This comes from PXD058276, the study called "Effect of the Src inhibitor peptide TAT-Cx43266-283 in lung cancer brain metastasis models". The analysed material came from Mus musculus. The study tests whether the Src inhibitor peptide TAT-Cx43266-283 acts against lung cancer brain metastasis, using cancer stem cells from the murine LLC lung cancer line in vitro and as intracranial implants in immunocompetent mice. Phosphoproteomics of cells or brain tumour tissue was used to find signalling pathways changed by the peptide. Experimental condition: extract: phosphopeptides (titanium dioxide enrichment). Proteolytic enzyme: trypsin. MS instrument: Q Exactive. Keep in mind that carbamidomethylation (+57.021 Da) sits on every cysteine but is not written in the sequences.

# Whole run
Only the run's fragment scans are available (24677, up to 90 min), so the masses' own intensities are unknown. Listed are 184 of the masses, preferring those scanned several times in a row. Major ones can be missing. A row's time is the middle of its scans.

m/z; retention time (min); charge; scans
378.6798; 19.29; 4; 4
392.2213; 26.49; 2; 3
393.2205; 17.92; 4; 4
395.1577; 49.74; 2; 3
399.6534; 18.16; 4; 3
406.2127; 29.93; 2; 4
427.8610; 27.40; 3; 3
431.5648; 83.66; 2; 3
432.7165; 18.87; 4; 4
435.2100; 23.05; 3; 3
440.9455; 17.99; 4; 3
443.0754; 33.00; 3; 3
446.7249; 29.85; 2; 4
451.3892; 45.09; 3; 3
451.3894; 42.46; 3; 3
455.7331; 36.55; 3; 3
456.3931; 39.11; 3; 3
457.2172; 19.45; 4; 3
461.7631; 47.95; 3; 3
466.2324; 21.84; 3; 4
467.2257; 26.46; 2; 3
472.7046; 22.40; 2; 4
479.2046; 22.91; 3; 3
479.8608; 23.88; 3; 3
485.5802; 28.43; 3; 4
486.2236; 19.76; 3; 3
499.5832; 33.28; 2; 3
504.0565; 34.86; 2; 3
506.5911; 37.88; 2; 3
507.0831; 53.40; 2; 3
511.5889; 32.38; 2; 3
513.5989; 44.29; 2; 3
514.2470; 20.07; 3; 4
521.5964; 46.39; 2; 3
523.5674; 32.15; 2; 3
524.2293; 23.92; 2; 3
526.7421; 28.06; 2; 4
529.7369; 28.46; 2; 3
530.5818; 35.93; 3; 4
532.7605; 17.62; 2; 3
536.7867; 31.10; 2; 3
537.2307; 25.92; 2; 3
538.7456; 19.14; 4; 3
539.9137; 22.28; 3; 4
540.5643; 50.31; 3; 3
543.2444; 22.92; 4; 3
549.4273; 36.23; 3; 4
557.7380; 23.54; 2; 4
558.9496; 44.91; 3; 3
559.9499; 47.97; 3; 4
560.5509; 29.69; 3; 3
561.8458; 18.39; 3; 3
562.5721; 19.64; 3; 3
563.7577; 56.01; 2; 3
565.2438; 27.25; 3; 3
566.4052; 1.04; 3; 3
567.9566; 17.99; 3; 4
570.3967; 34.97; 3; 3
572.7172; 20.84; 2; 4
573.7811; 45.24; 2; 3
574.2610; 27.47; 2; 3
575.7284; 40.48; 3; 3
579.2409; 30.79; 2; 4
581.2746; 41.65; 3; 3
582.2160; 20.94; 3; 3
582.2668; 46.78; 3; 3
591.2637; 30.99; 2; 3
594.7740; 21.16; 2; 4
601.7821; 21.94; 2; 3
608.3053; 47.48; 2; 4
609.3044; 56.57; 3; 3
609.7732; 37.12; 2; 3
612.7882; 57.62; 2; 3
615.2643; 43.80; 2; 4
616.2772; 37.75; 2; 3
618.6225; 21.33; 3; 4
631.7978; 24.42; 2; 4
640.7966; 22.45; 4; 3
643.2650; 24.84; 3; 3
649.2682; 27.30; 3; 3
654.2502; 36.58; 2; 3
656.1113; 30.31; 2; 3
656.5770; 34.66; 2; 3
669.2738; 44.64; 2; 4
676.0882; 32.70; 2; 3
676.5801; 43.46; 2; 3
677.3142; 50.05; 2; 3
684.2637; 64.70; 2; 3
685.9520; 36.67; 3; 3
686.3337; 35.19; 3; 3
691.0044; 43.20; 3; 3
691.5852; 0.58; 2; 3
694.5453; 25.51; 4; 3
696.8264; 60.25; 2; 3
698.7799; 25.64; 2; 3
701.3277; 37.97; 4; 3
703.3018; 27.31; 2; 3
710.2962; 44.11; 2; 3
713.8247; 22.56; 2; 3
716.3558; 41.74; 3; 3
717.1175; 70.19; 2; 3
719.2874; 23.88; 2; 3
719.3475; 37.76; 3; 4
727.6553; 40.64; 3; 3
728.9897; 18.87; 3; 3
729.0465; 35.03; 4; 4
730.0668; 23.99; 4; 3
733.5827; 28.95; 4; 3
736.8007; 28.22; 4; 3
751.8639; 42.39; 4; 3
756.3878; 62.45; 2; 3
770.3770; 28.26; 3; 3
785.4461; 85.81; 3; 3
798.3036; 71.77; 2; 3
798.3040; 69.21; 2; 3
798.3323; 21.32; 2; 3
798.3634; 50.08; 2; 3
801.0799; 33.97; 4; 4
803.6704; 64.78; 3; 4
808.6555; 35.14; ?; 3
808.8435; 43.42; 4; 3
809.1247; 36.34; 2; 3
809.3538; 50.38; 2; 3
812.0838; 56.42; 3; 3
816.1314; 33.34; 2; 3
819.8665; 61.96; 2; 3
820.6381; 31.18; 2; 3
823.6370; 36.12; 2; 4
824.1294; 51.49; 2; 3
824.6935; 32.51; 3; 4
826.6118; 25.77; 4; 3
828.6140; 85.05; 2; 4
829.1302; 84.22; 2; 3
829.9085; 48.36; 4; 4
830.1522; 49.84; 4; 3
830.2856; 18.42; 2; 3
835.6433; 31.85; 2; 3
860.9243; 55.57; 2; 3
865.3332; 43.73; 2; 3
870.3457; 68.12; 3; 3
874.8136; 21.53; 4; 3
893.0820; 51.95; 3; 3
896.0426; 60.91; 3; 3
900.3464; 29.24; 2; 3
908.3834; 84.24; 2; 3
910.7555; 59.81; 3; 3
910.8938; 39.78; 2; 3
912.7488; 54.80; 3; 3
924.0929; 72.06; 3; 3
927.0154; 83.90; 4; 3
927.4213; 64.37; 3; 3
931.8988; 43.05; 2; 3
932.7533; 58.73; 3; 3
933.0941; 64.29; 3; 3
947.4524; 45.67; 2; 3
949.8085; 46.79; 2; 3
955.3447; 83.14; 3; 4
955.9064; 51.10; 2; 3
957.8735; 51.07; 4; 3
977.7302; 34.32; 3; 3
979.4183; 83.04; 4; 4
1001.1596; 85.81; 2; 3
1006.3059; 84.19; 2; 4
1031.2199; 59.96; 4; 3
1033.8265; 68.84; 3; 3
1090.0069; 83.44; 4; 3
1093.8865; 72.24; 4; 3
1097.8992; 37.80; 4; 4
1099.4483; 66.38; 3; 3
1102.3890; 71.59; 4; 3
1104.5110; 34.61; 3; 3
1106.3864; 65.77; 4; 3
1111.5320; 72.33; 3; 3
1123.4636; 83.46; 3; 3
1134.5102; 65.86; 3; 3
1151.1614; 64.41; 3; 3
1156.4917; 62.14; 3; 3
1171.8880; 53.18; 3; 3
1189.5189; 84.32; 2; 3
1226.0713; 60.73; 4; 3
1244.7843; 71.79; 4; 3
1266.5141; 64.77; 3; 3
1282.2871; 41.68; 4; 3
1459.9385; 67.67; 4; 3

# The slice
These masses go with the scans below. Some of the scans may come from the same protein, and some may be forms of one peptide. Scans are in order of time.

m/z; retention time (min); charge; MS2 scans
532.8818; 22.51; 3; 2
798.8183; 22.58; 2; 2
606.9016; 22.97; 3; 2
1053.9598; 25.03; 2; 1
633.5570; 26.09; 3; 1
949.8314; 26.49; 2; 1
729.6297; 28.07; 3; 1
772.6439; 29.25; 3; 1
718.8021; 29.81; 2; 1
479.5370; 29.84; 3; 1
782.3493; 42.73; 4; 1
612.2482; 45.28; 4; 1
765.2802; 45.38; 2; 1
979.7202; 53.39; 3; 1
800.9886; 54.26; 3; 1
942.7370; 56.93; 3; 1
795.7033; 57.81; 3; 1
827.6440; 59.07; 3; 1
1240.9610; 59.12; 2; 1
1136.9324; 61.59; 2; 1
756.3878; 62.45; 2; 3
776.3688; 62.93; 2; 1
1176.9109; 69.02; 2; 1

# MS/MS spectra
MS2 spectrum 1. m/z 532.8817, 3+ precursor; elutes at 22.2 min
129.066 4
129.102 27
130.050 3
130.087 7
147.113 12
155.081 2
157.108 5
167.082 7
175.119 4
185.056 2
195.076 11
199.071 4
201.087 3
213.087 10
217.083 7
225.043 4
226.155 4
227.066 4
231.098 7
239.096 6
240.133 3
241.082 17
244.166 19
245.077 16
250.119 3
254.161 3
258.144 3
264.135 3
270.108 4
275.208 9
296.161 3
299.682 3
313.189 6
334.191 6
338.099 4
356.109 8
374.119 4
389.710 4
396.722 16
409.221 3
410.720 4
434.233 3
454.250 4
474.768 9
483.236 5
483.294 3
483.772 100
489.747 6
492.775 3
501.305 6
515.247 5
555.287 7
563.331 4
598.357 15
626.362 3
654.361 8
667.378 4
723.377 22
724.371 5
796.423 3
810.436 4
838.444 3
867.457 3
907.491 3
Call: EEDEEAES(+79.97)PPEKK [secure, 99%]
Marked peaks: 129.10 is y1-H2O | 130.09 is y1-NH3 | 147.11 is y1 | 231.10 is a2 | 241.08 is b2-H2O | 275.21 is y2 | 299.68 is y5^2+ | 334.19 is y6-H3PO4^2+ | 356.11 is b3-H2O | 374.12 is b3 | 434.23 is y8-H3PO4^2+ | 483.29 is y4-H2O | 501.31 is y4 | 598.36 is y5 | 667.38 is y6-H3PO4 | 796.42 is y7-H3PO4 | 867.46 is y8-H3PO4

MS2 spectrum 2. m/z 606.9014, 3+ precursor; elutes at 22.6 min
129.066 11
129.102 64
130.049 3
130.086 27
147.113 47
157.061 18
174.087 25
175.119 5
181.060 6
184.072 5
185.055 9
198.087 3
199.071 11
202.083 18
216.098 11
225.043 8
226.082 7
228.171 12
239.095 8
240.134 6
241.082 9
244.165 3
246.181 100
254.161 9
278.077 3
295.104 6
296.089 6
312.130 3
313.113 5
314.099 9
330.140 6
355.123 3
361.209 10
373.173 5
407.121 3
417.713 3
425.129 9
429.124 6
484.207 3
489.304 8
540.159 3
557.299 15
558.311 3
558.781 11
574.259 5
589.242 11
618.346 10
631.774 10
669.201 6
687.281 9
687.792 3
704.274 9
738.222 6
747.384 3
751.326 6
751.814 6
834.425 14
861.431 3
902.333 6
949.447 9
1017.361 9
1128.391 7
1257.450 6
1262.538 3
Call: NSQEDS(+79.97)EDSEEKDVK [secure, 99%]
Marked peaks: 129.10 is y1-H2O | 130.09 is y1-NH3 | 147.11 is y1 | 174.09 is a2 | 184.07 is b2-H2O | 185.06 is b2-NH3 | 198.09 is internal-SQ-H2O | 202.08 is b2 | 216.10 is internal-SQ | 228.17 is y2-H2O | 246.18 is y2 | 312.13 is b3-H2O | 313.11 is b3-NH3 | 330.14 is b3 | 361.21 is y3 | 373.17 is internal-EKD | 417.71 is y7^2+ | 489.30 is y4 | 574.26 is y10-H3PO4^2+ | 618.35 is y5 | 631.77 is y11-H3PO4^2+ | 747.38 is y6 | 834.43 is y7 | 949.45 is y8 | 1262.54 is y11-H3PO4

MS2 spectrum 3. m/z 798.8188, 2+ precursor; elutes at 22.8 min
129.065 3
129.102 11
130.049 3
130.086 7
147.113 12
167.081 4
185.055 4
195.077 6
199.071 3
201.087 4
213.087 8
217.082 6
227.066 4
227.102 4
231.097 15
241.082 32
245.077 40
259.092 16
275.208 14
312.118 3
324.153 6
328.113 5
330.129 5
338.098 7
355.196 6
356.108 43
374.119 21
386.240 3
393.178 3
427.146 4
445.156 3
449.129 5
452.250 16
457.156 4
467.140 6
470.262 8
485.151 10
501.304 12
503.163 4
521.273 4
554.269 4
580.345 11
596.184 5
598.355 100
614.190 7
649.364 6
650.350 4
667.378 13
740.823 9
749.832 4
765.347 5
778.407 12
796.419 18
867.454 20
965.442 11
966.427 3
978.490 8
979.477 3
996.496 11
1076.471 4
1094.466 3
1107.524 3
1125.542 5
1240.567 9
Same neutral mass as scan 1, at another charge. Recurring here: scan 1's b3, y1, y2, y4 and y5.
Call: EEDEEAES(+79.97)PPEKK [secure, 99%]
Marked peaks: 129.10 is y1-H2O | 130.09 is y1-NH3 | 147.11 is y1 | 201.09 is internal-EA | 217.08 is internal-ED-CO | 227.07 is internal-ED-H2O | 227.10 is internal-PE | 231.10 is a2 | 241.08 is b2-H2O | 245.08 is internal-ED | 259.09 is b2 | 275.21 is y2 | 312.12 is internal-EEA-H2O | 324.15 is internal-PPE | 330.13 is internal-EEA | 355.20 is internal-PEK | 356.11 is b3-H2O | 374.12 is b3 | 386.24 is y3-H2O | 445.16 is internal-DEEA | 452.25 is internal-PPEK | 485.15 is b4-H2O | 501.30 is y4 | 503.16 is b4 | 580.35 is y5-H2O | 598.36 is y5 | 614.19 is b5-H2O | 667.38 is y6-H3PO4 | 749.83 is precursor-H3PO4^2+ | 765.35 is y6 | 796.42 is y7-H3PO4 | 867.45 is y8-H3PO4 | 965.44 is y8 | 996.50 is y9-H3PO4 | 1076.47 is y9-H2O | 1094.47 is y9 | 1125.54 is y10-H3PO4 | 1240.57 is y11-H3PO4

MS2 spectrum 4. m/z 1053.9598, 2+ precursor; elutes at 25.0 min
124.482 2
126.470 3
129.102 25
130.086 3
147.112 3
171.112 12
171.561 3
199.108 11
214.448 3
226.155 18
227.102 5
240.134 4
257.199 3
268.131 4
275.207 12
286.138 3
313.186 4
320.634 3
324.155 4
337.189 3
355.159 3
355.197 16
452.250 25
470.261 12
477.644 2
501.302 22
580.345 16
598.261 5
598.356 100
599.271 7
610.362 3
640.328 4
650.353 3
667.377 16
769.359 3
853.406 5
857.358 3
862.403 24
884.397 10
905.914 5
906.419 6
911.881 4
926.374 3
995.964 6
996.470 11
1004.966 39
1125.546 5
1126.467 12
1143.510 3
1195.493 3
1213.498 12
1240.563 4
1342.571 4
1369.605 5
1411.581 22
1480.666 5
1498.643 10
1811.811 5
Relative to scan 1, this peptide measures about 510.28 Da heavier. Recurring here: scan 1's y1, y2, y4 and y5. Shifted by that mass: that scan's b3 to 884.40 (b8 here).
Call: TPSPKEEDEEAES(+79.97)PPEKK [secure, 99%]
Marked peaks: 129.10 is y1-H2O | 130.09 is y1-NH3 | 147.11 is y1 | 171.11 is a2 | 199.11 is b2 | 226.16 is internal-PK | 227.10 is internal-PE | 257.20 is y2-H2O | 268.13 is b3-H2O | 275.21 is y2 | 286.14 is b3 | 313.19 is internal-SPK | 324.16 is internal-PPE | 337.19 is internal-PKE-H2O | 355.20 is internal-PKE | 452.25 is internal-PPEK | 501.30 is y4 | 580.35 is y5-H2O | 598.26 is b11-H2O^2+ | 598.36 is y5 | 640.33 is b6 | 667.38 is y6-H3PO4 | 862.40 is y15-H3PO4^2+ | 884.40 is b8 | 905.91 is y16-H3PO4^2+ | 906.42 is y16-H3PO4^2+ M+1 | 1004.97 is precursor-H3PO4^2+ | 1125.55 is y10-H3PO4 | 1240.56 is y11-H3PO4 | 1342.57 is b12 | 1369.61 is y12-H3PO4 | 1411.58 is b13-H3PO4 | 1498.64 is y13-H3PO4

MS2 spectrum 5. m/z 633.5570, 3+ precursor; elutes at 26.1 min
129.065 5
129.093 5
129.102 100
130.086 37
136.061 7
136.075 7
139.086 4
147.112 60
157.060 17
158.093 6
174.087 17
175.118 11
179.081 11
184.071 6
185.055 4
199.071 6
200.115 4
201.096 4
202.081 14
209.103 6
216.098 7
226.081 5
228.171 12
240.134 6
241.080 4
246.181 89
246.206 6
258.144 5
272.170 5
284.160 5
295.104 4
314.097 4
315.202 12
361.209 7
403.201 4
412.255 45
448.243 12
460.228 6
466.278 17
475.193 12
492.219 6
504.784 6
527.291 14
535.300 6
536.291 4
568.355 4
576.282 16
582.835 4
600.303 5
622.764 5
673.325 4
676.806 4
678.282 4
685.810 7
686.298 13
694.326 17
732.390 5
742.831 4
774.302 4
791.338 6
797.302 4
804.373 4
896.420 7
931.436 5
Relative to scan 2, this peptide measures about 79.97 Da heavier. Shared peaks include scan 2's b2, y1, y2 and y3.
Call: NSQEDS(+79.97)EDS(+79.97)EEKDVK [probable, 85%]
Marked peaks: 129.10 is y1-H2O | 130.09 is y1-NH3 | 147.11 is y1 | 174.09 is a2 | 184.07 is b2-H2O | 185.06 is b2-NH3 | 202.08 is b2 | 228.17 is y2-H2O | 246.18 is y2 | 361.21 is y3 | 931.44 is y8-H3PO4

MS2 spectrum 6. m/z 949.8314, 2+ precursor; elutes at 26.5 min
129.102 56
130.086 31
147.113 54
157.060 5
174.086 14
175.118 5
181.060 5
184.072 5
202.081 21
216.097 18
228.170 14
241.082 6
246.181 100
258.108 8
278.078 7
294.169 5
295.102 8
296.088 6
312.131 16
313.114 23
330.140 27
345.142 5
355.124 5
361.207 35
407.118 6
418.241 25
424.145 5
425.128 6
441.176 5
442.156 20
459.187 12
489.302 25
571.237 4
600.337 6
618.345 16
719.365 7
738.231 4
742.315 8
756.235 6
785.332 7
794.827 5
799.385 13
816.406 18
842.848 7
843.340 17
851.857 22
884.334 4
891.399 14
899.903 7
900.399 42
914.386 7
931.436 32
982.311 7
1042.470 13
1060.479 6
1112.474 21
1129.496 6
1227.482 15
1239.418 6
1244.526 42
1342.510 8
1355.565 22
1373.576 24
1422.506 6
Same neutral mass as scan 5, in a different charge state and at about the same time. The peaks in common include scan 5's b2, y1, y2 and y3.
Call: NSQEDS(+79.97)EDS(+79.97)EEKDVK [secure, 99%]
Marked peaks: 129.10 is y1-H2O | 130.09 is y1-NH3 | 147.11 is y1 | 174.09 is a2 | 184.07 is b2-H2O | 202.08 is b2 | 216.10 is internal-SQ | 228.17 is y2-H2O | 246.18 is y2 | 258.11 is internal-QE | 312.13 is b3-H2O | 313.11 is b3-NH3 | 330.14 is b3 | 345.14 is internal-SQE | 361.21 is y3 | 441.18 is b4-H2O | 442.16 is b4-NH3 | 459.19 is b4 | 489.30 is y4 | 600.34 is y5-H2O | 618.35 is y5 | 816.41 is y7-H3PO4 | 914.39 is y7 | 931.44 is y8-H3PO4 | 1060.48 is y9-H3PO4 | 1227.48 is y10-H3PO4 | 1342.51 is y11-H3PO4

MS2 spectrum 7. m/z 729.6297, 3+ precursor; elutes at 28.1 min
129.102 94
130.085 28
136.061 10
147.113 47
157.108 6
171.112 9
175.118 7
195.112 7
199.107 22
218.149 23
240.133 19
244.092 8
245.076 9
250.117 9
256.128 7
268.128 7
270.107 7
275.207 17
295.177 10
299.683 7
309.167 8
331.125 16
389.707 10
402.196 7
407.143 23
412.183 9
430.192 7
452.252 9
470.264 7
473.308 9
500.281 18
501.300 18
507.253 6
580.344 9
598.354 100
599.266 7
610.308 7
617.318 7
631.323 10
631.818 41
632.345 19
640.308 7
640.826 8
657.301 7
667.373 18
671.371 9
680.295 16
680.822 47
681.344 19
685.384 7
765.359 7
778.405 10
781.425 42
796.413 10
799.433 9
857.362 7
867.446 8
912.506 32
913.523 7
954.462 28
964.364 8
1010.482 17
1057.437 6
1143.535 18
Relative to scan 4, this peptide measures about 79.96 Da heavier. Shared peaks include that scan's b2, y1, y2, y4 and y5. Moved by the same mass: that scan's b8 to 964.36.
Call: TPS(+79.97)PKEEDEEAES(+79.97)PPEKK [secure, 98%]
Marked peaks: 129.10 is y1-H2O | 130.09 is y1-NH3 | 147.11 is y1 | 171.11 is a2 | 199.11 is b2 | 268.13 is b3-H3PO4 | 275.21 is y2 | 299.68 is y5^2+ | 452.25 is internal-PPEK | 501.30 is y4 | 580.34 is y5-H2O | 598.35 is y5 | 599.27 is internal-PKEED | 667.37 is y6-H3PO4 | 765.36 is y6 | 796.41 is y7-H3PO4 | 964.36 is b8

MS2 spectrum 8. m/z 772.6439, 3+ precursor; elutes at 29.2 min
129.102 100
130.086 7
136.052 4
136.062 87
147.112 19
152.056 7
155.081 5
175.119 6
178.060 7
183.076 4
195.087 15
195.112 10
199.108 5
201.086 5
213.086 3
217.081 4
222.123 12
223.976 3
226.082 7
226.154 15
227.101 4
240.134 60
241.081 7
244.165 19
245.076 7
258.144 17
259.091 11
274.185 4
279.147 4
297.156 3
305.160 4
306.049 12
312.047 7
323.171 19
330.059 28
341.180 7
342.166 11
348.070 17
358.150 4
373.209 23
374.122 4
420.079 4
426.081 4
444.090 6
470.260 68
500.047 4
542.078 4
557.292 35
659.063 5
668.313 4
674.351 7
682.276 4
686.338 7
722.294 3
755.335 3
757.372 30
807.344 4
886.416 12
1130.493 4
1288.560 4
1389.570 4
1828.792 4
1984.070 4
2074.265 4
Call: EKT(+79.97)PS(+79.97)PKEEDEEAESPPEK [secure, 98%]
Marked peaks: 129.10 is y1-H2O | 130.09 is y1-NH3 | 147.11 is y1 | 240.13 is b2-H2O | 258.14 is b2 | 279.15 is y5^2+ | 341.18 is b3-H3PO4 | 373.21 is y3 | 374.12 is internal-EED | 470.26 is y4 | 557.29 is y5 | 668.31 is y6-H2O | 686.34 is y6 | 757.37 is y7 | 886.42 is y8 | 1130.49 is y10

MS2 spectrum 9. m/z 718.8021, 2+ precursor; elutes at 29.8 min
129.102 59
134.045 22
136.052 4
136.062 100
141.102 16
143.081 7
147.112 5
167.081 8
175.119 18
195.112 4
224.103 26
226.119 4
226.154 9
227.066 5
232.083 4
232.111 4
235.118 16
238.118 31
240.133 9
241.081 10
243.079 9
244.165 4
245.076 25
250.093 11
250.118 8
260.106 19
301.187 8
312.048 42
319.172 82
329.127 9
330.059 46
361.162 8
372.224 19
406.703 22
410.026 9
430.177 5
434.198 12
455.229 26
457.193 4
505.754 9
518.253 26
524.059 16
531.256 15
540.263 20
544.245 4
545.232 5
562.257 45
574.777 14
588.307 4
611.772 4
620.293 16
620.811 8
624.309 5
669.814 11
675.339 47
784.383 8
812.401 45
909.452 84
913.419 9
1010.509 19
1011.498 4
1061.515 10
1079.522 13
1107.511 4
Call: VCS(+79.97)TPHIQDGSR [secure, 99%]
Marked peaks: 175.12 is y1 | 232.11 is a2 | 235.12 is internal-PH | 260.11 is b2 | 319.17 is y3 | 329.13 is b3-H3PO4 | 406.70 is y7^2+ | 430.18 is b4-H3PO4 | 434.20 is y4 | 455.23 is y8^2+ | 505.75 is y9^2+ | 540.26 is y10-H3PO4^2+ | 544.25 is y5-H2O | 545.23 is y5-NH3 | 562.26 is y5 | 669.81 is precursor-H3PO4^2+ | 675.34 is y6 | 812.40 is y7 | 909.45 is y8 | 1010.51 is y9 | 1079.52 is y10-H3PO4

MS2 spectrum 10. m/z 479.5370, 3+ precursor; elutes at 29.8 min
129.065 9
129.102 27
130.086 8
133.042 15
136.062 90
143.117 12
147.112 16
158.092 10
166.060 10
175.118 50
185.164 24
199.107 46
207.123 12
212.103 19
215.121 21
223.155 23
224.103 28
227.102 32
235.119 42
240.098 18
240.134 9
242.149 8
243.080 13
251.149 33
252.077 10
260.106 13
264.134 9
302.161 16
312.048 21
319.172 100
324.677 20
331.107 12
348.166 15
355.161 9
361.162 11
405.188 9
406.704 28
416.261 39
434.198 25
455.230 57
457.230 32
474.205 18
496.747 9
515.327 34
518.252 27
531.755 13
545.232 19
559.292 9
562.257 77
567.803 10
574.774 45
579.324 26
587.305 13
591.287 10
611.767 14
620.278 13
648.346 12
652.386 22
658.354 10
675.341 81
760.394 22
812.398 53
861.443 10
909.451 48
Same neutral mass as scan 9, at another charge and at about the same time. A modification may sit on another residue here, which would move the fragments between the two sites. Shared peaks include that scan's y3, y4, y5, y6, y7, y7^2+, y8 and y8^2+.
Call: VCST(+79.97)PHIQDGSR [favoured, 80%]; alternatively VCS(+79.97)TPHIQDGSR [outside chance, 20%]
Marked peaks (best match): 133.04 is C(cam) immonium | 158.09 is y1-NH3 | 175.12 is y1 | 260.11 is b2 | 319.17 is y3 | 406.70 is y7^2+ | 434.20 is y4 | 455.23 is y8^2+ | 496.75 is y9-H3PO4^2+ | 545.23 is y5-NH3 | 562.26 is y5 | 591.29 is internal-PHIQD | 620.28 is y11-H3PO4^2+ | 675.34 is y6 | 812.40 is y7 | 909.45 is y8

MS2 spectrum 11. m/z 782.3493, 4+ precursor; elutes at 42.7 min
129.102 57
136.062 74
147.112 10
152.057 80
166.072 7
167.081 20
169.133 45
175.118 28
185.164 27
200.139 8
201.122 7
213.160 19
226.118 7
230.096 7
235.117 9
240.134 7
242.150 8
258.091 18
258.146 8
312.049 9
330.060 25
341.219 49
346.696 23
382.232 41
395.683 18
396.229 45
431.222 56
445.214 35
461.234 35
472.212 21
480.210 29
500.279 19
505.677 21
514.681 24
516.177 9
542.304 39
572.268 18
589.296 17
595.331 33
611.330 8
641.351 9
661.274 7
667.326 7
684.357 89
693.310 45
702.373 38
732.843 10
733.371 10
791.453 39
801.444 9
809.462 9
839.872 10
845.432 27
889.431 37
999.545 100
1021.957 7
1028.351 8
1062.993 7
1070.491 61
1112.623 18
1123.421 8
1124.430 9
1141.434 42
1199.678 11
Call: RKS(+79.97)TAS(+79.97)PVPCEEQCHSLPTVLQGQEK [uncertain, 55%]; alternatively RKST(+79.97)AS(+79.97)PVPCEEQCHSLPTVLQGQEK [outside chance, 30%]
Marked peaks (best match): 129.10 is y1-H2O | 147.11 is y1 | 258.15 is y2-H2O | 341.22 is internal-VLQ | 395.68 is b7-H3PO4^2+ | 445.21 is b8-H3PO4^2+ | 461.23 is y4 | 500.28 is y9^2+ | 516.18 is internal-PCEE | 572.27 is y5-NH3 | 589.30 is y5 | 684.36 is y6-H2O | 693.31 is b6-H3PO4 | 702.37 is y6 | 801.44 is y7 | 889.43 is b8-H3PO4 | 999.55 is y9 | 1021.96 is y17^2+ | 1070.49 is y18^2+ | 1112.62 is y10 | 1199.68 is y11

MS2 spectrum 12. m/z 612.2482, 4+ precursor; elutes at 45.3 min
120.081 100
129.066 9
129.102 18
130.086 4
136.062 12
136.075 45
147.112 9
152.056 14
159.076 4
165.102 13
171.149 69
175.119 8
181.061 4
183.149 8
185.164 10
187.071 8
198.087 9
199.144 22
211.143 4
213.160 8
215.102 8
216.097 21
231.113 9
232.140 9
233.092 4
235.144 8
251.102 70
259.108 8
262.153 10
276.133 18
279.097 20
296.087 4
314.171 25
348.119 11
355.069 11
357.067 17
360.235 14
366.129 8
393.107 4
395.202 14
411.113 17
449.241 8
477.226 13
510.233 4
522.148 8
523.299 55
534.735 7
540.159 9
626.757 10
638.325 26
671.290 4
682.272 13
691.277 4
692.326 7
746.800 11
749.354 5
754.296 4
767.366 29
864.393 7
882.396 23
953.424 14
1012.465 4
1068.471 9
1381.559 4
Call: no reliable match

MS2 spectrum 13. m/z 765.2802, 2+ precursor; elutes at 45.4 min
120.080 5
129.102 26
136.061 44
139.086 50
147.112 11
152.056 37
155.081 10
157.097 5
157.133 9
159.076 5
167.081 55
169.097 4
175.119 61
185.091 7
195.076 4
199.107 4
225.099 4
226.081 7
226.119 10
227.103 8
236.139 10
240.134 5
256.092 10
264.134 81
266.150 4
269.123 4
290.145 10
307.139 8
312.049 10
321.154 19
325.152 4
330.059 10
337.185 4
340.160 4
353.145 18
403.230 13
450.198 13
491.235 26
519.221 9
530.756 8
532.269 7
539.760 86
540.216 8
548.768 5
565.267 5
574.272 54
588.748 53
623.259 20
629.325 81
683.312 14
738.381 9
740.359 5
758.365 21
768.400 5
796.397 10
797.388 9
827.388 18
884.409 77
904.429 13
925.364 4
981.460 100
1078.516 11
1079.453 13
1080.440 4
Call: DAS(+79.97)PPGS(+79.97)EPEIDR [secure, 99%]
Marked peaks: 155.08 is internal-PG | 159.08 is a2 | 175.12 is y1 | 199.11 is internal-EP-CO | 227.10 is internal-EP | 256.09 is b3-H3PO4 | 290.15 is y2 | 353.15 is b4-H3PO4 | 403.23 is y3 | 450.20 is b5-H3PO4 | 491.24 is y9-H3PO4^2+ | 532.27 is y4 | 539.76 is y10-H3PO4^2+ | 588.75 is y10^2+ | 623.26 is y11-H3PO4^2+ | 629.33 is y5 | 740.36 is y6-H2O | 758.37 is y6 | 827.39 is y7-H3PO4 | 884.41 is y8-H3PO4 | 925.36 is y7 | 981.46 is y9-H3PO4 | 1078.52 is y10-H3PO4

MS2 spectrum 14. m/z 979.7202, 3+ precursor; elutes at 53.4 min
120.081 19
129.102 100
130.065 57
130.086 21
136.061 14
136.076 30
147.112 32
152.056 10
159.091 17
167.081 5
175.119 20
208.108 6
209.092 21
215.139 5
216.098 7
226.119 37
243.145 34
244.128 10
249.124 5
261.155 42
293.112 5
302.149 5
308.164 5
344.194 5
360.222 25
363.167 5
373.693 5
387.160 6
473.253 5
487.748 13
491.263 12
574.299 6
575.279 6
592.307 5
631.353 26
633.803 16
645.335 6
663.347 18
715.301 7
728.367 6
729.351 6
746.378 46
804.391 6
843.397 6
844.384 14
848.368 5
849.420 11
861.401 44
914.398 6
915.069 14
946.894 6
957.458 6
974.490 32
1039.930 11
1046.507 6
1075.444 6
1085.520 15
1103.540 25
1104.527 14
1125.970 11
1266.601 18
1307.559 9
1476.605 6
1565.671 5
Call: KNTFTAWS(+79.97)EEDS(+79.97)DYEIDDRDVNK [secure, 99%]
Marked peaks: 120.08 is F immonium | 129.10 is y1-H2O | 130.09 is y1-NH3 | 136.08 is Y immonium | 147.11 is y1 | 159.09 is W immonium | 216.10 is internal-NT | 226.12 is b2-NH3 | 243.15 is b2 | 244.13 is y2-NH3 | 249.12 is internal-TF | 261.16 is y2 | 293.11 is internal-YE | 344.19 is b3 | 360.22 is y3 | 363.17 is internal-NTF | 373.69 is y6^2+ | 387.16 is internal-DDR | 473.25 is b4-H2O | 487.75 is y8^2+ | 491.26 is b4 | 574.30 is b5-H2O | 575.28 is b5-NH3 | 592.31 is b5 | 631.35 is y5 | 633.80 is y10^2+ | 645.34 is b6-H2O | 663.35 is b6 | 728.37 is y6-H2O | 729.35 is y6-NH3 | 746.38 is y6 | 843.40 is y7-H2O | 844.38 is y7-NH3 | 849.42 is b7 | 861.40 is y7 | 957.46 is y8-NH3 | 974.49 is y8 | 1085.52 is y9-H2O | 1103.54 is y9 | 1266.60 is y10 | 1565.67 is y13-H3PO4

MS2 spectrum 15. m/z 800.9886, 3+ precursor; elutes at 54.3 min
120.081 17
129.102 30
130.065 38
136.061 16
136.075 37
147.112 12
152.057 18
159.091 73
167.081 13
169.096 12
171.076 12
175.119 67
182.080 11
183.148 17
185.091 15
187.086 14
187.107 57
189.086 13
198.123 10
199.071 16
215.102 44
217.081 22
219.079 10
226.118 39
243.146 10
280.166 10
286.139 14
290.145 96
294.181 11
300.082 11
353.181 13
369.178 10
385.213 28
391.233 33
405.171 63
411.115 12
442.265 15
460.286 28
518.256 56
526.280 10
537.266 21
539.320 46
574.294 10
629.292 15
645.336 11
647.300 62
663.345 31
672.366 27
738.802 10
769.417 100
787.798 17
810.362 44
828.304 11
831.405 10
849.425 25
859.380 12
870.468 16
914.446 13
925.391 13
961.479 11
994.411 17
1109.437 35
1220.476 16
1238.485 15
Against scan 14, the neutral mass is about 536.19 Da lighter. Shared peaks include scan 14's b2, b6 and b7.
Call: KNTFTAWSEEDS(+79.97)DYEIDDR [secure, 99%]
Marked peaks: 120.08 is F immonium | 136.08 is Y immonium | 159.09 is W immonium | 175.12 is y1 | 189.09 is internal-SE-CO | 199.07 is internal-SE-H2O | 217.08 is internal-SE | 226.12 is b2-NH3 | 243.15 is b2 | 290.15 is y2 | 405.17 is y3 | 518.26 is y4 | 574.29 is b5-H2O | 629.29 is y5-H2O | 645.34 is b6-H2O | 647.30 is y5 | 663.35 is b6 | 810.36 is y6 | 849.43 is b7 | 925.39 is y7 | 994.41 is y8-H3PO4 | 1109.44 is y9-H3PO4 | 1238.49 is y10-H3PO4

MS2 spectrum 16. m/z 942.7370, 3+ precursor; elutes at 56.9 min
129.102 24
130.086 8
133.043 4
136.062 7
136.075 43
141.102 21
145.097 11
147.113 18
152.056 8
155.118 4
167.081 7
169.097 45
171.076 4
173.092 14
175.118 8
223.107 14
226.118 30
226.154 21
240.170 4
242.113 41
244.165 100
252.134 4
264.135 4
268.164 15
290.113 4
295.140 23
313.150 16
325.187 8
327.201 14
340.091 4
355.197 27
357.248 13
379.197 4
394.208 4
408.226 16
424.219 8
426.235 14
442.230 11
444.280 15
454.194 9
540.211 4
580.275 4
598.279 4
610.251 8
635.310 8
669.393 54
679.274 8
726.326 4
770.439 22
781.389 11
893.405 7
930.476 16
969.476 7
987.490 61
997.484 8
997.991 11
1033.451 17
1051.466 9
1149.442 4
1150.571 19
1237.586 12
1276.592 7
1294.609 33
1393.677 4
Call: TAS(+79.97)ISSS(+79.97)PSEGTPAVGSYGCTPQSLPK [uncertain, 45%]; alternatively TAS(+79.97)ISSSPSEGT(+79.97)PAVGSYGCTPQSLPK [outside chance, 20%]; alternatively TAS(+79.97)ISS(+79.97)SPSEGTPAVGSYGCTPQSLPK [outside chance, 10%]; alternatively TAS(+79.97)ISSSPS(+79.97)EGTPAVGSYGCTPQSLPK [outside chance, 5%]
Marked peaks (best match): 129.10 is y1-H2O | 130.09 is y1-NH3 | 133.04 is C(cam) immonium | 136.08 is Y immonium | 141.10 is internal-PA-CO | 145.10 is a2 | 147.11 is y1 | 169.10 is internal-PA | 173.09 is b2 | 226.12 is internal-PQ | 226.15 is y2-H2O | 242.11 is b3-H3PO4 | 244.17 is y2 | 268.16 is internal-PAV | 295.14 is internal-PQS-H2O | 313.15 is internal-PQS | 325.19 is internal-PAVG | 340.09 is b3 | 355.20 is b4-H3PO4 | 357.25 is y3 | 426.24 is internal-PQSL | 442.23 is b5-H3PO4 | 444.28 is y4 | 540.21 is b5 | 669.39 is y6 | 770.44 is y7 | 781.39 is y15^2+ | 930.48 is y8 | 969.48 is y9-H2O | 987.49 is y9 | 1237.59 is y11 | 1276.59 is y12-H2O | 1294.61 is y12 | 1393.68 is y13

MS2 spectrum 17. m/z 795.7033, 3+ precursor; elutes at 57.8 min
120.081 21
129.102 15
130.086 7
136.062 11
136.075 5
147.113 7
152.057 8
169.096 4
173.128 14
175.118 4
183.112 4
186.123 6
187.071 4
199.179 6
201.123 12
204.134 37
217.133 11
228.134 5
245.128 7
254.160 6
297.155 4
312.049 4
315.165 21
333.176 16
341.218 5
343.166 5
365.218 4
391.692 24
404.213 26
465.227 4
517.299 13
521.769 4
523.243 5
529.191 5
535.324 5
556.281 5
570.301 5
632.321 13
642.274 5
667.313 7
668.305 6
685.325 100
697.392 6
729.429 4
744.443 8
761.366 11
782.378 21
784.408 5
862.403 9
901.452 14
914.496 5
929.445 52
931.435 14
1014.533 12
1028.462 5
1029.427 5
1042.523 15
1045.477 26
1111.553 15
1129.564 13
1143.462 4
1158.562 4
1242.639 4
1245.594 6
Call: RPAASSDPFLSLNS(+79.97)TEDLAEGK [probable, 95%]; alternatively RPAASSDPFLSLNST(+79.97)EDLAEGK [outside chance, 5%]
Marked peaks (best match): 120.08 is F immonium | 129.10 is y1-H2O | 130.09 is y1-NH3 | 147.11 is y1 | 169.10 is internal-PA | 173.13 is internal-LS-CO | 183.11 is internal-LS-H2O | 186.12 is y2-H2O | 187.07 is internal-EG | 201.12 is internal-LS | 204.13 is y2 | 217.13 is internal-PF-CO | 228.13 is internal-LN | 245.13 is internal-PF | 254.16 is b2 | 315.17 is y3-H2O | 333.18 is y3 | 343.17 is b7^2+ | 391.69 is b8^2+ | 404.21 is y4 | 465.23 is b9^2+ | 517.30 is y5 | 521.77 is b10^2+ | 523.24 is y10-H3PO4^2+ | 556.28 is b11-H2O^2+ | 570.30 is b6 | 632.32 is y6 | 667.31 is b7-H2O | 668.31 is b7-NH3 | 685.33 is b7 | 761.37 is y7 | 782.38 is b8 | 862.40 is y8 | 901.45 is a9 | 929.45 is b9 | 931.44 is y9-H3PO4 | 1014.53 is a10 | 1042.52 is b10 | 1045.48 is y10-H3PO4 | 1111.55 is b11-H2O | 1129.56 is b11 | 1143.46 is y10 | 1158.56 is y11-H3PO4 | 1242.64 is b12 | 1245.59 is y12-H3PO4

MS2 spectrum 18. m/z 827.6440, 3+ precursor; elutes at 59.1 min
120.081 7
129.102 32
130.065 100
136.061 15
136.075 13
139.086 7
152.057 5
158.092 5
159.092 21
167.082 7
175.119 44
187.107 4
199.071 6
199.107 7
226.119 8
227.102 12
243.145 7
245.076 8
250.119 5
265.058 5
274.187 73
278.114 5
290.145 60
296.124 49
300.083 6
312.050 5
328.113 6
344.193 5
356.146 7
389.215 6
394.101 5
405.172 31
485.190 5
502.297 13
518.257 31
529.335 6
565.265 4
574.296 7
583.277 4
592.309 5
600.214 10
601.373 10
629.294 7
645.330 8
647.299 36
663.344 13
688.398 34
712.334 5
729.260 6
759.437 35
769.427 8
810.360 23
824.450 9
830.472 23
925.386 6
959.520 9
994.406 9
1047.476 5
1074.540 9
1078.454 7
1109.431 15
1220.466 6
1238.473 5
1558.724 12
Against scan 15, the neutral mass is about 79.97 Da heavier. Shared peaks include that scan's b6, y1, y2, y3, y4, y5, y6 and y7.
Call: KNTFTAWS(+79.97)EEDS(+79.97)DYEIDDR [secure, 99%]
Marked peaks: 120.08 is F immonium | 136.08 is Y immonium | 158.09 is y1-NH3 | 159.09 is W immonium | 175.12 is y1 | 226.12 is b2-NH3 | 243.15 is b2 | 290.15 is y2 | 344.19 is b3 | 405.17 is y3 | 518.26 is y4 | 574.30 is b5-H2O | 592.31 is b5 | 629.29 is y5-H2O | 645.33 is b6-H2O | 647.30 is y5 | 663.34 is b6 | 810.36 is y6 | 925.39 is y7 | 994.41 is y8-H3PO4 | 1109.43 is y9-H3PO4 | 1238.47 is y10-H3PO4

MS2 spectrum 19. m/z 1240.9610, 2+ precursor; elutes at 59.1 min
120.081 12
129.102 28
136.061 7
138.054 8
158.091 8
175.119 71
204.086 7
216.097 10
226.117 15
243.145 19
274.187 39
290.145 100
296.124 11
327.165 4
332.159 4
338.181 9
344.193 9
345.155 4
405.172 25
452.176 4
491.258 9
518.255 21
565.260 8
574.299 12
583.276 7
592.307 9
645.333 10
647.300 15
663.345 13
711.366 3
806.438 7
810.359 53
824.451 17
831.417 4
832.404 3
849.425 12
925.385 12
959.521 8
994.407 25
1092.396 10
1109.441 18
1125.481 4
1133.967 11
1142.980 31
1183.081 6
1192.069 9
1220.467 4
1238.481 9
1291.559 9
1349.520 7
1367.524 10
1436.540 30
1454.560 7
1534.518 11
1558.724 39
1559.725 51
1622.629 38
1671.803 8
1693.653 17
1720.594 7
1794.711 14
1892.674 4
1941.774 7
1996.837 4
The same neutral mass as scan 18, in a different charge state and at about the same time. The peaks in common include that scan's b6, y1, y2, y3, y4, y5, y6 and y7.
Call: KNTFTAWS(+79.97)EEDS(+79.97)DYEIDDR [secure, 99%]
Marked peaks: 120.08 is F immonium | 158.09 is y1-NH3 | 175.12 is y1 | 216.10 is internal-NT | 226.12 is b2-NH3 | 243.15 is b2 | 290.15 is y2 | 327.17 is b3-NH3 | 344.19 is b3 | 405.17 is y3 | 491.26 is b4 | 518.26 is y4 | 574.30 is b5-H2O | 592.31 is b5 | 645.33 is b6-H2O | 647.30 is y5 | 663.35 is b6 | 810.36 is y6 | 831.42 is b7-H2O | 832.40 is b7-NH3 | 849.43 is b7 | 925.39 is y7 | 994.41 is y8-H3PO4 | 1092.40 is y8 | 1109.44 is y9-H3PO4 | 1238.48 is y10-H3PO4 | 1291.56 is b11-H3PO4 | 1367.52 is y11-H3PO4 | 1534.52 is y12-H3PO4 | 1720.59 is y13-H3PO4 | 1892.67 is y15-H3PO4

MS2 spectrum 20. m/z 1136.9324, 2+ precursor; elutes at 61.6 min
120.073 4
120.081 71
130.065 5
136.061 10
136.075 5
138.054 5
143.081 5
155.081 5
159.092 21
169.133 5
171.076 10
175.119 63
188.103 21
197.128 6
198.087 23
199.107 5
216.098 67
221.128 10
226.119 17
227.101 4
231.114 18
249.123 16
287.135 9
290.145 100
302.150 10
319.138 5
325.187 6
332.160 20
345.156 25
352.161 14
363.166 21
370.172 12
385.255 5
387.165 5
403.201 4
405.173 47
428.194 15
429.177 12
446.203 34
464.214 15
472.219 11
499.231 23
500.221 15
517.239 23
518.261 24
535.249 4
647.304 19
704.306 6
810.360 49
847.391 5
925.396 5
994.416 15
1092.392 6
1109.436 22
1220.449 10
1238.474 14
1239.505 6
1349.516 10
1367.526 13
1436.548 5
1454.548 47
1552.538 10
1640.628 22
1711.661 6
Relative to scan 15, this peptide measures about 128.09 Da lighter. The peaks in common include that scan's y1, y2, y3, y4, y5, y6 and y7. Shifted by that mass: that scan's b6 to 535.25 (b5 here).
Call: NTFTAWSEEDS(+79.97)DYEIDDR [secure, 99%]
Marked peaks: 120.08 is F immonium | 136.08 is Y immonium | 159.09 is W immonium | 175.12 is y1 | 188.10 is a2 | 198.09 is b2-H2O | 216.10 is b2 | 221.13 is internal-TF-CO | 231.11 is internal-TF-H2O | 249.12 is internal-TF | 290.15 is y2 | 345.16 is b3-H2O | 363.17 is b3 | 387.17 is y3-H2O | 405.17 is y3 | 446.20 is b4-H2O | 464.21 is b4 | 517.24 is b5-H2O | 518.26 is y4 | 535.25 is b5 | 647.30 is y5 | 704.31 is b6-NH3 | 810.36 is y6 | 925.40 is y7 | 994.42 is y8-H3PO4 | 1092.39 is y8 | 1109.44 is y9-H3PO4 | 1238.47 is y10-H3PO4 | 1367.53 is y11-H3PO4 | 1454.55 is y12-H3PO4 | 1552.54 is y12 | 1640.63 is y13-H3PO4 | 1711.66 is y14-H3PO4

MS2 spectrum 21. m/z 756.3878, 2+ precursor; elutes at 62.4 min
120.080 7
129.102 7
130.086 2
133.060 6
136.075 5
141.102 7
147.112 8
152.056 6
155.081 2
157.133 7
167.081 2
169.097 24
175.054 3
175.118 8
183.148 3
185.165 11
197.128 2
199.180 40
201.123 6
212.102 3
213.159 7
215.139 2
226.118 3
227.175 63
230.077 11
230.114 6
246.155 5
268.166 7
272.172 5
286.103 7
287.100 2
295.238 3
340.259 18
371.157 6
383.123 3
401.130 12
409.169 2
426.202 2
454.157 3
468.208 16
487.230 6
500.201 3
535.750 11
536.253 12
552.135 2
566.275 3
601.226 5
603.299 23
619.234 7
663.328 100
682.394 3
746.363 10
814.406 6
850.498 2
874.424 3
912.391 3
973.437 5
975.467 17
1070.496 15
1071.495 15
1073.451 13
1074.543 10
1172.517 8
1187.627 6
Call: ILIVTQT(+79.97)PPYMR [probable, 95%]
Marked peaks: 136.08 is Y immonium | 175.12 is y1 | 185.17 is internal-IV-CO | 199.18 is a2 | 201.12 is internal-VT | 212.10 is internal-TQ-H2O | 213.16 is internal-IV | 227.18 is b2 | 230.11 is internal-TQ | 340.26 is b3 | 566.28 is y4 | 663.33 is y5 | 746.36 is y6-H3PO4 | 874.42 is y7-H3PO4 | 975.47 is y8-H3PO4 | 1073.45 is y8 | 1074.54 is y9-H3PO4 | 1172.52 is y9 | 1187.63 is y10-H3PO4

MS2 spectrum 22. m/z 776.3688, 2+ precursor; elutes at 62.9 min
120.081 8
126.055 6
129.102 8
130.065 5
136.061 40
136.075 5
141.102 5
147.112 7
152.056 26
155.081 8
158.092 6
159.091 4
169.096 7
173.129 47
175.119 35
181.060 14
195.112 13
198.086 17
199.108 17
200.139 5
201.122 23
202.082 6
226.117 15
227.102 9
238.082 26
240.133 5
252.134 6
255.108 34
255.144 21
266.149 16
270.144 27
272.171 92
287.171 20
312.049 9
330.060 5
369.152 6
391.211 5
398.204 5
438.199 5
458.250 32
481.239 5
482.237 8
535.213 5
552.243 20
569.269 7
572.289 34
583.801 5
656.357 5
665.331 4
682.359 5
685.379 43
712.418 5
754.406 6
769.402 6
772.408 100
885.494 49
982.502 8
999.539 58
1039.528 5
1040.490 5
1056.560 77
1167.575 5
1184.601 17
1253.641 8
Call: SLS(+79.97)QGNLSLNWPR [secure, 98%]
Marked peaks: 158.09 is y1-NH3 | 159.09 is W immonium | 173.13 is a2 | 175.12 is y1 | 201.12 is b2 | 255.14 is y2-NH3 | 270.14 is b3-H3PO4 | 272.17 is y2 | 398.20 is b4-H3PO4 | 458.25 is y3 | 569.27 is b6-H3PO4 | 572.29 is y4 | 583.80 is y10-H2O^2+ | 682.36 is b7-H3PO4 | 685.38 is y5 | 754.41 is y6-H2O | 772.41 is y6 | 885.49 is y7 | 982.50 is y8-NH3 | 999.54 is y8 | 1039.53 is y9-NH3 | 1056.56 is y9 | 1167.58 is y10-NH3 | 1184.60 is y10 | 1253.64 is y11-H3PO4

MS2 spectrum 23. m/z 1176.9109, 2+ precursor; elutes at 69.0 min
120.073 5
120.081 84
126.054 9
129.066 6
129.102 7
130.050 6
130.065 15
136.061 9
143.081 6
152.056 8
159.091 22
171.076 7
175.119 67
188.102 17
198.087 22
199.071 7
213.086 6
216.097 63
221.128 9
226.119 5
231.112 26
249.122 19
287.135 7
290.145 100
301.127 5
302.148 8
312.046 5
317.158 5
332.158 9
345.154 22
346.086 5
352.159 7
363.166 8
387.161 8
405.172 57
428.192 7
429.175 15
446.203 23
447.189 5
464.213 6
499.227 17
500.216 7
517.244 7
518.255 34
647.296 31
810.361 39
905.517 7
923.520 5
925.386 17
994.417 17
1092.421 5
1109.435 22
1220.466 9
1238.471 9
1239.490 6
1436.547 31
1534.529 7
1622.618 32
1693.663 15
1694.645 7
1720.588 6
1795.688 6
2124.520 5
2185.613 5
Compared with scan 20, this peptide measures about 79.96 Da heavier. Recurring here: that scan's b4, y1, y2, y3, y4, y5, y6 and y7.
Call: NTFTAWS(+79.97)EEDS(+79.97)DYEIDDR [secure, 99%]
Marked peaks: 120.08 is F immonium | 159.09 is W immonium | 175.12 is y1 | 188.10 is a2 | 198.09 is b2-H2O | 199.07 is b2-NH3 | 216.10 is b2 | 221.13 is internal-TF-CO | 231.11 is internal-TF-H2O | 249.12 is internal-TF | 290.15 is y2 | 345.15 is b3-H2O | 363.17 is b3 | 387.16 is y3-H2O | 405.17 is y3 | 446.20 is b4-H2O | 447.19 is b4-NH3 | 464.21 is b4 | 517.24 is b5-H2O | 518.26 is y4 | 647.30 is y5 | 810.36 is y6 | 925.39 is y7 | 994.42 is y8-H3PO4 | 1109.44 is y9-H3PO4 | 1238.47 is y10-H3PO4 | 1534.53 is y12-H3PO4 | 1720.59 is y13-H3PO4

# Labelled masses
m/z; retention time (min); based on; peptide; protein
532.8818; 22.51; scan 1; EEDEEAES(+79.97)PPEKK; Nucks1
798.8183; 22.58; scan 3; EEDEEAES(+79.97)PPEKK; Nucks1
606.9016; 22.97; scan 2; NSQEDS(+79.97)EDSEEKDVK; Nucks1
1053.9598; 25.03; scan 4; TPSPKEEDEEAES(+79.97)PPEKK; Nucks1
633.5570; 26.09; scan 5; NSQEDS(+79.97)EDS(+79.97)EEKDVK; Nucks1
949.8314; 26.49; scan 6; NSQEDS(+79.97)EDS(+79.97)EEKDVK; Nucks1
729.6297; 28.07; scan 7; TPS(+79.97)PKEEDEEAES(+79.97)PPEKK; Nucks1
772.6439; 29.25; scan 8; EKT(+79.97)PS(+79.97)PKEEDEEAESPPEK; Nucks1
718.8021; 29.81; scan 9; VCS(+79.97)TPHIQDGSR; Arhgap6
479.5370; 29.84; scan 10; VCST(+79.97)PHIQDGSR (site uncertain); Arhgap6
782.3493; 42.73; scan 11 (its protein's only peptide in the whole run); RKS(+79.97)TAS(+79.97)PVPCEEQCHSLPTVLQGQEK (site uncertain); Jmy (rests on one peptide)
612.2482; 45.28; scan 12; not assigned; -
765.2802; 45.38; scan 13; DAS(+79.97)PPGS(+79.97)EPEIDR; Ott
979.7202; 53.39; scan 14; KNTFTAWS(+79.97)EEDS(+79.97)DYEIDDRDVNK; Larp1
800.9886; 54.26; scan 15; KNTFTAWSEEDS(+79.97)DYEIDDR; Larp1
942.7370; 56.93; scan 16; TAS(+79.97)ISSS(+79.97)PSEGTPAVGSYGCTPQSLPK (only a guess); Larp1, if the peptide is right
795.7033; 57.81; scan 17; RPAASSDPFLSLNS(+79.97)TEDLAEGK (site uncertain); Arhgap6
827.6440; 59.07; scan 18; KNTFTAWS(+79.97)EEDS(+79.97)DYEIDDR; Larp1
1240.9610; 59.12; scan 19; KNTFTAWS(+79.97)EEDS(+79.97)DYEIDDR; Larp1
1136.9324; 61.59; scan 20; NTFTAWSEEDS(+79.97)DYEIDDR; Larp1
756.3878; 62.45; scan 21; ILIVTQT(+79.97)PPYMR; Larp1
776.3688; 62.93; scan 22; SLS(+79.97)QGNLSLNWPR; Arhgap6
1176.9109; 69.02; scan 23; NTFTAWS(+79.97)EEDS(+79.97)DYEIDDR; Larp1

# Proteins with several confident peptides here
- Scans 1, 2, 3, 4, 5, 6, 7 and 8: 4 peptides of Nuclear ubiquitous casein and cyclin-dependent kinase substrate 1 (Nucks1, Q80XU3). These scans cover residues 53-67 and 200-219 of its 234 residues.
- Scans 9, 10, 17 and 22: 3 peptides of Rho GTPase-activating protein 6 (Arhgap6, O54834). These scans cover residues 774-786, 822-833 and 837-858 of its 987 residues.
- Scans 14, 15, 18, 19, 20, 21 and 23: 4 peptides of La-related protein 1 (Larp1, Q6ZQ58). These scans cover residues 597-631 of its 1072 residues. Scan 16 may belong here too.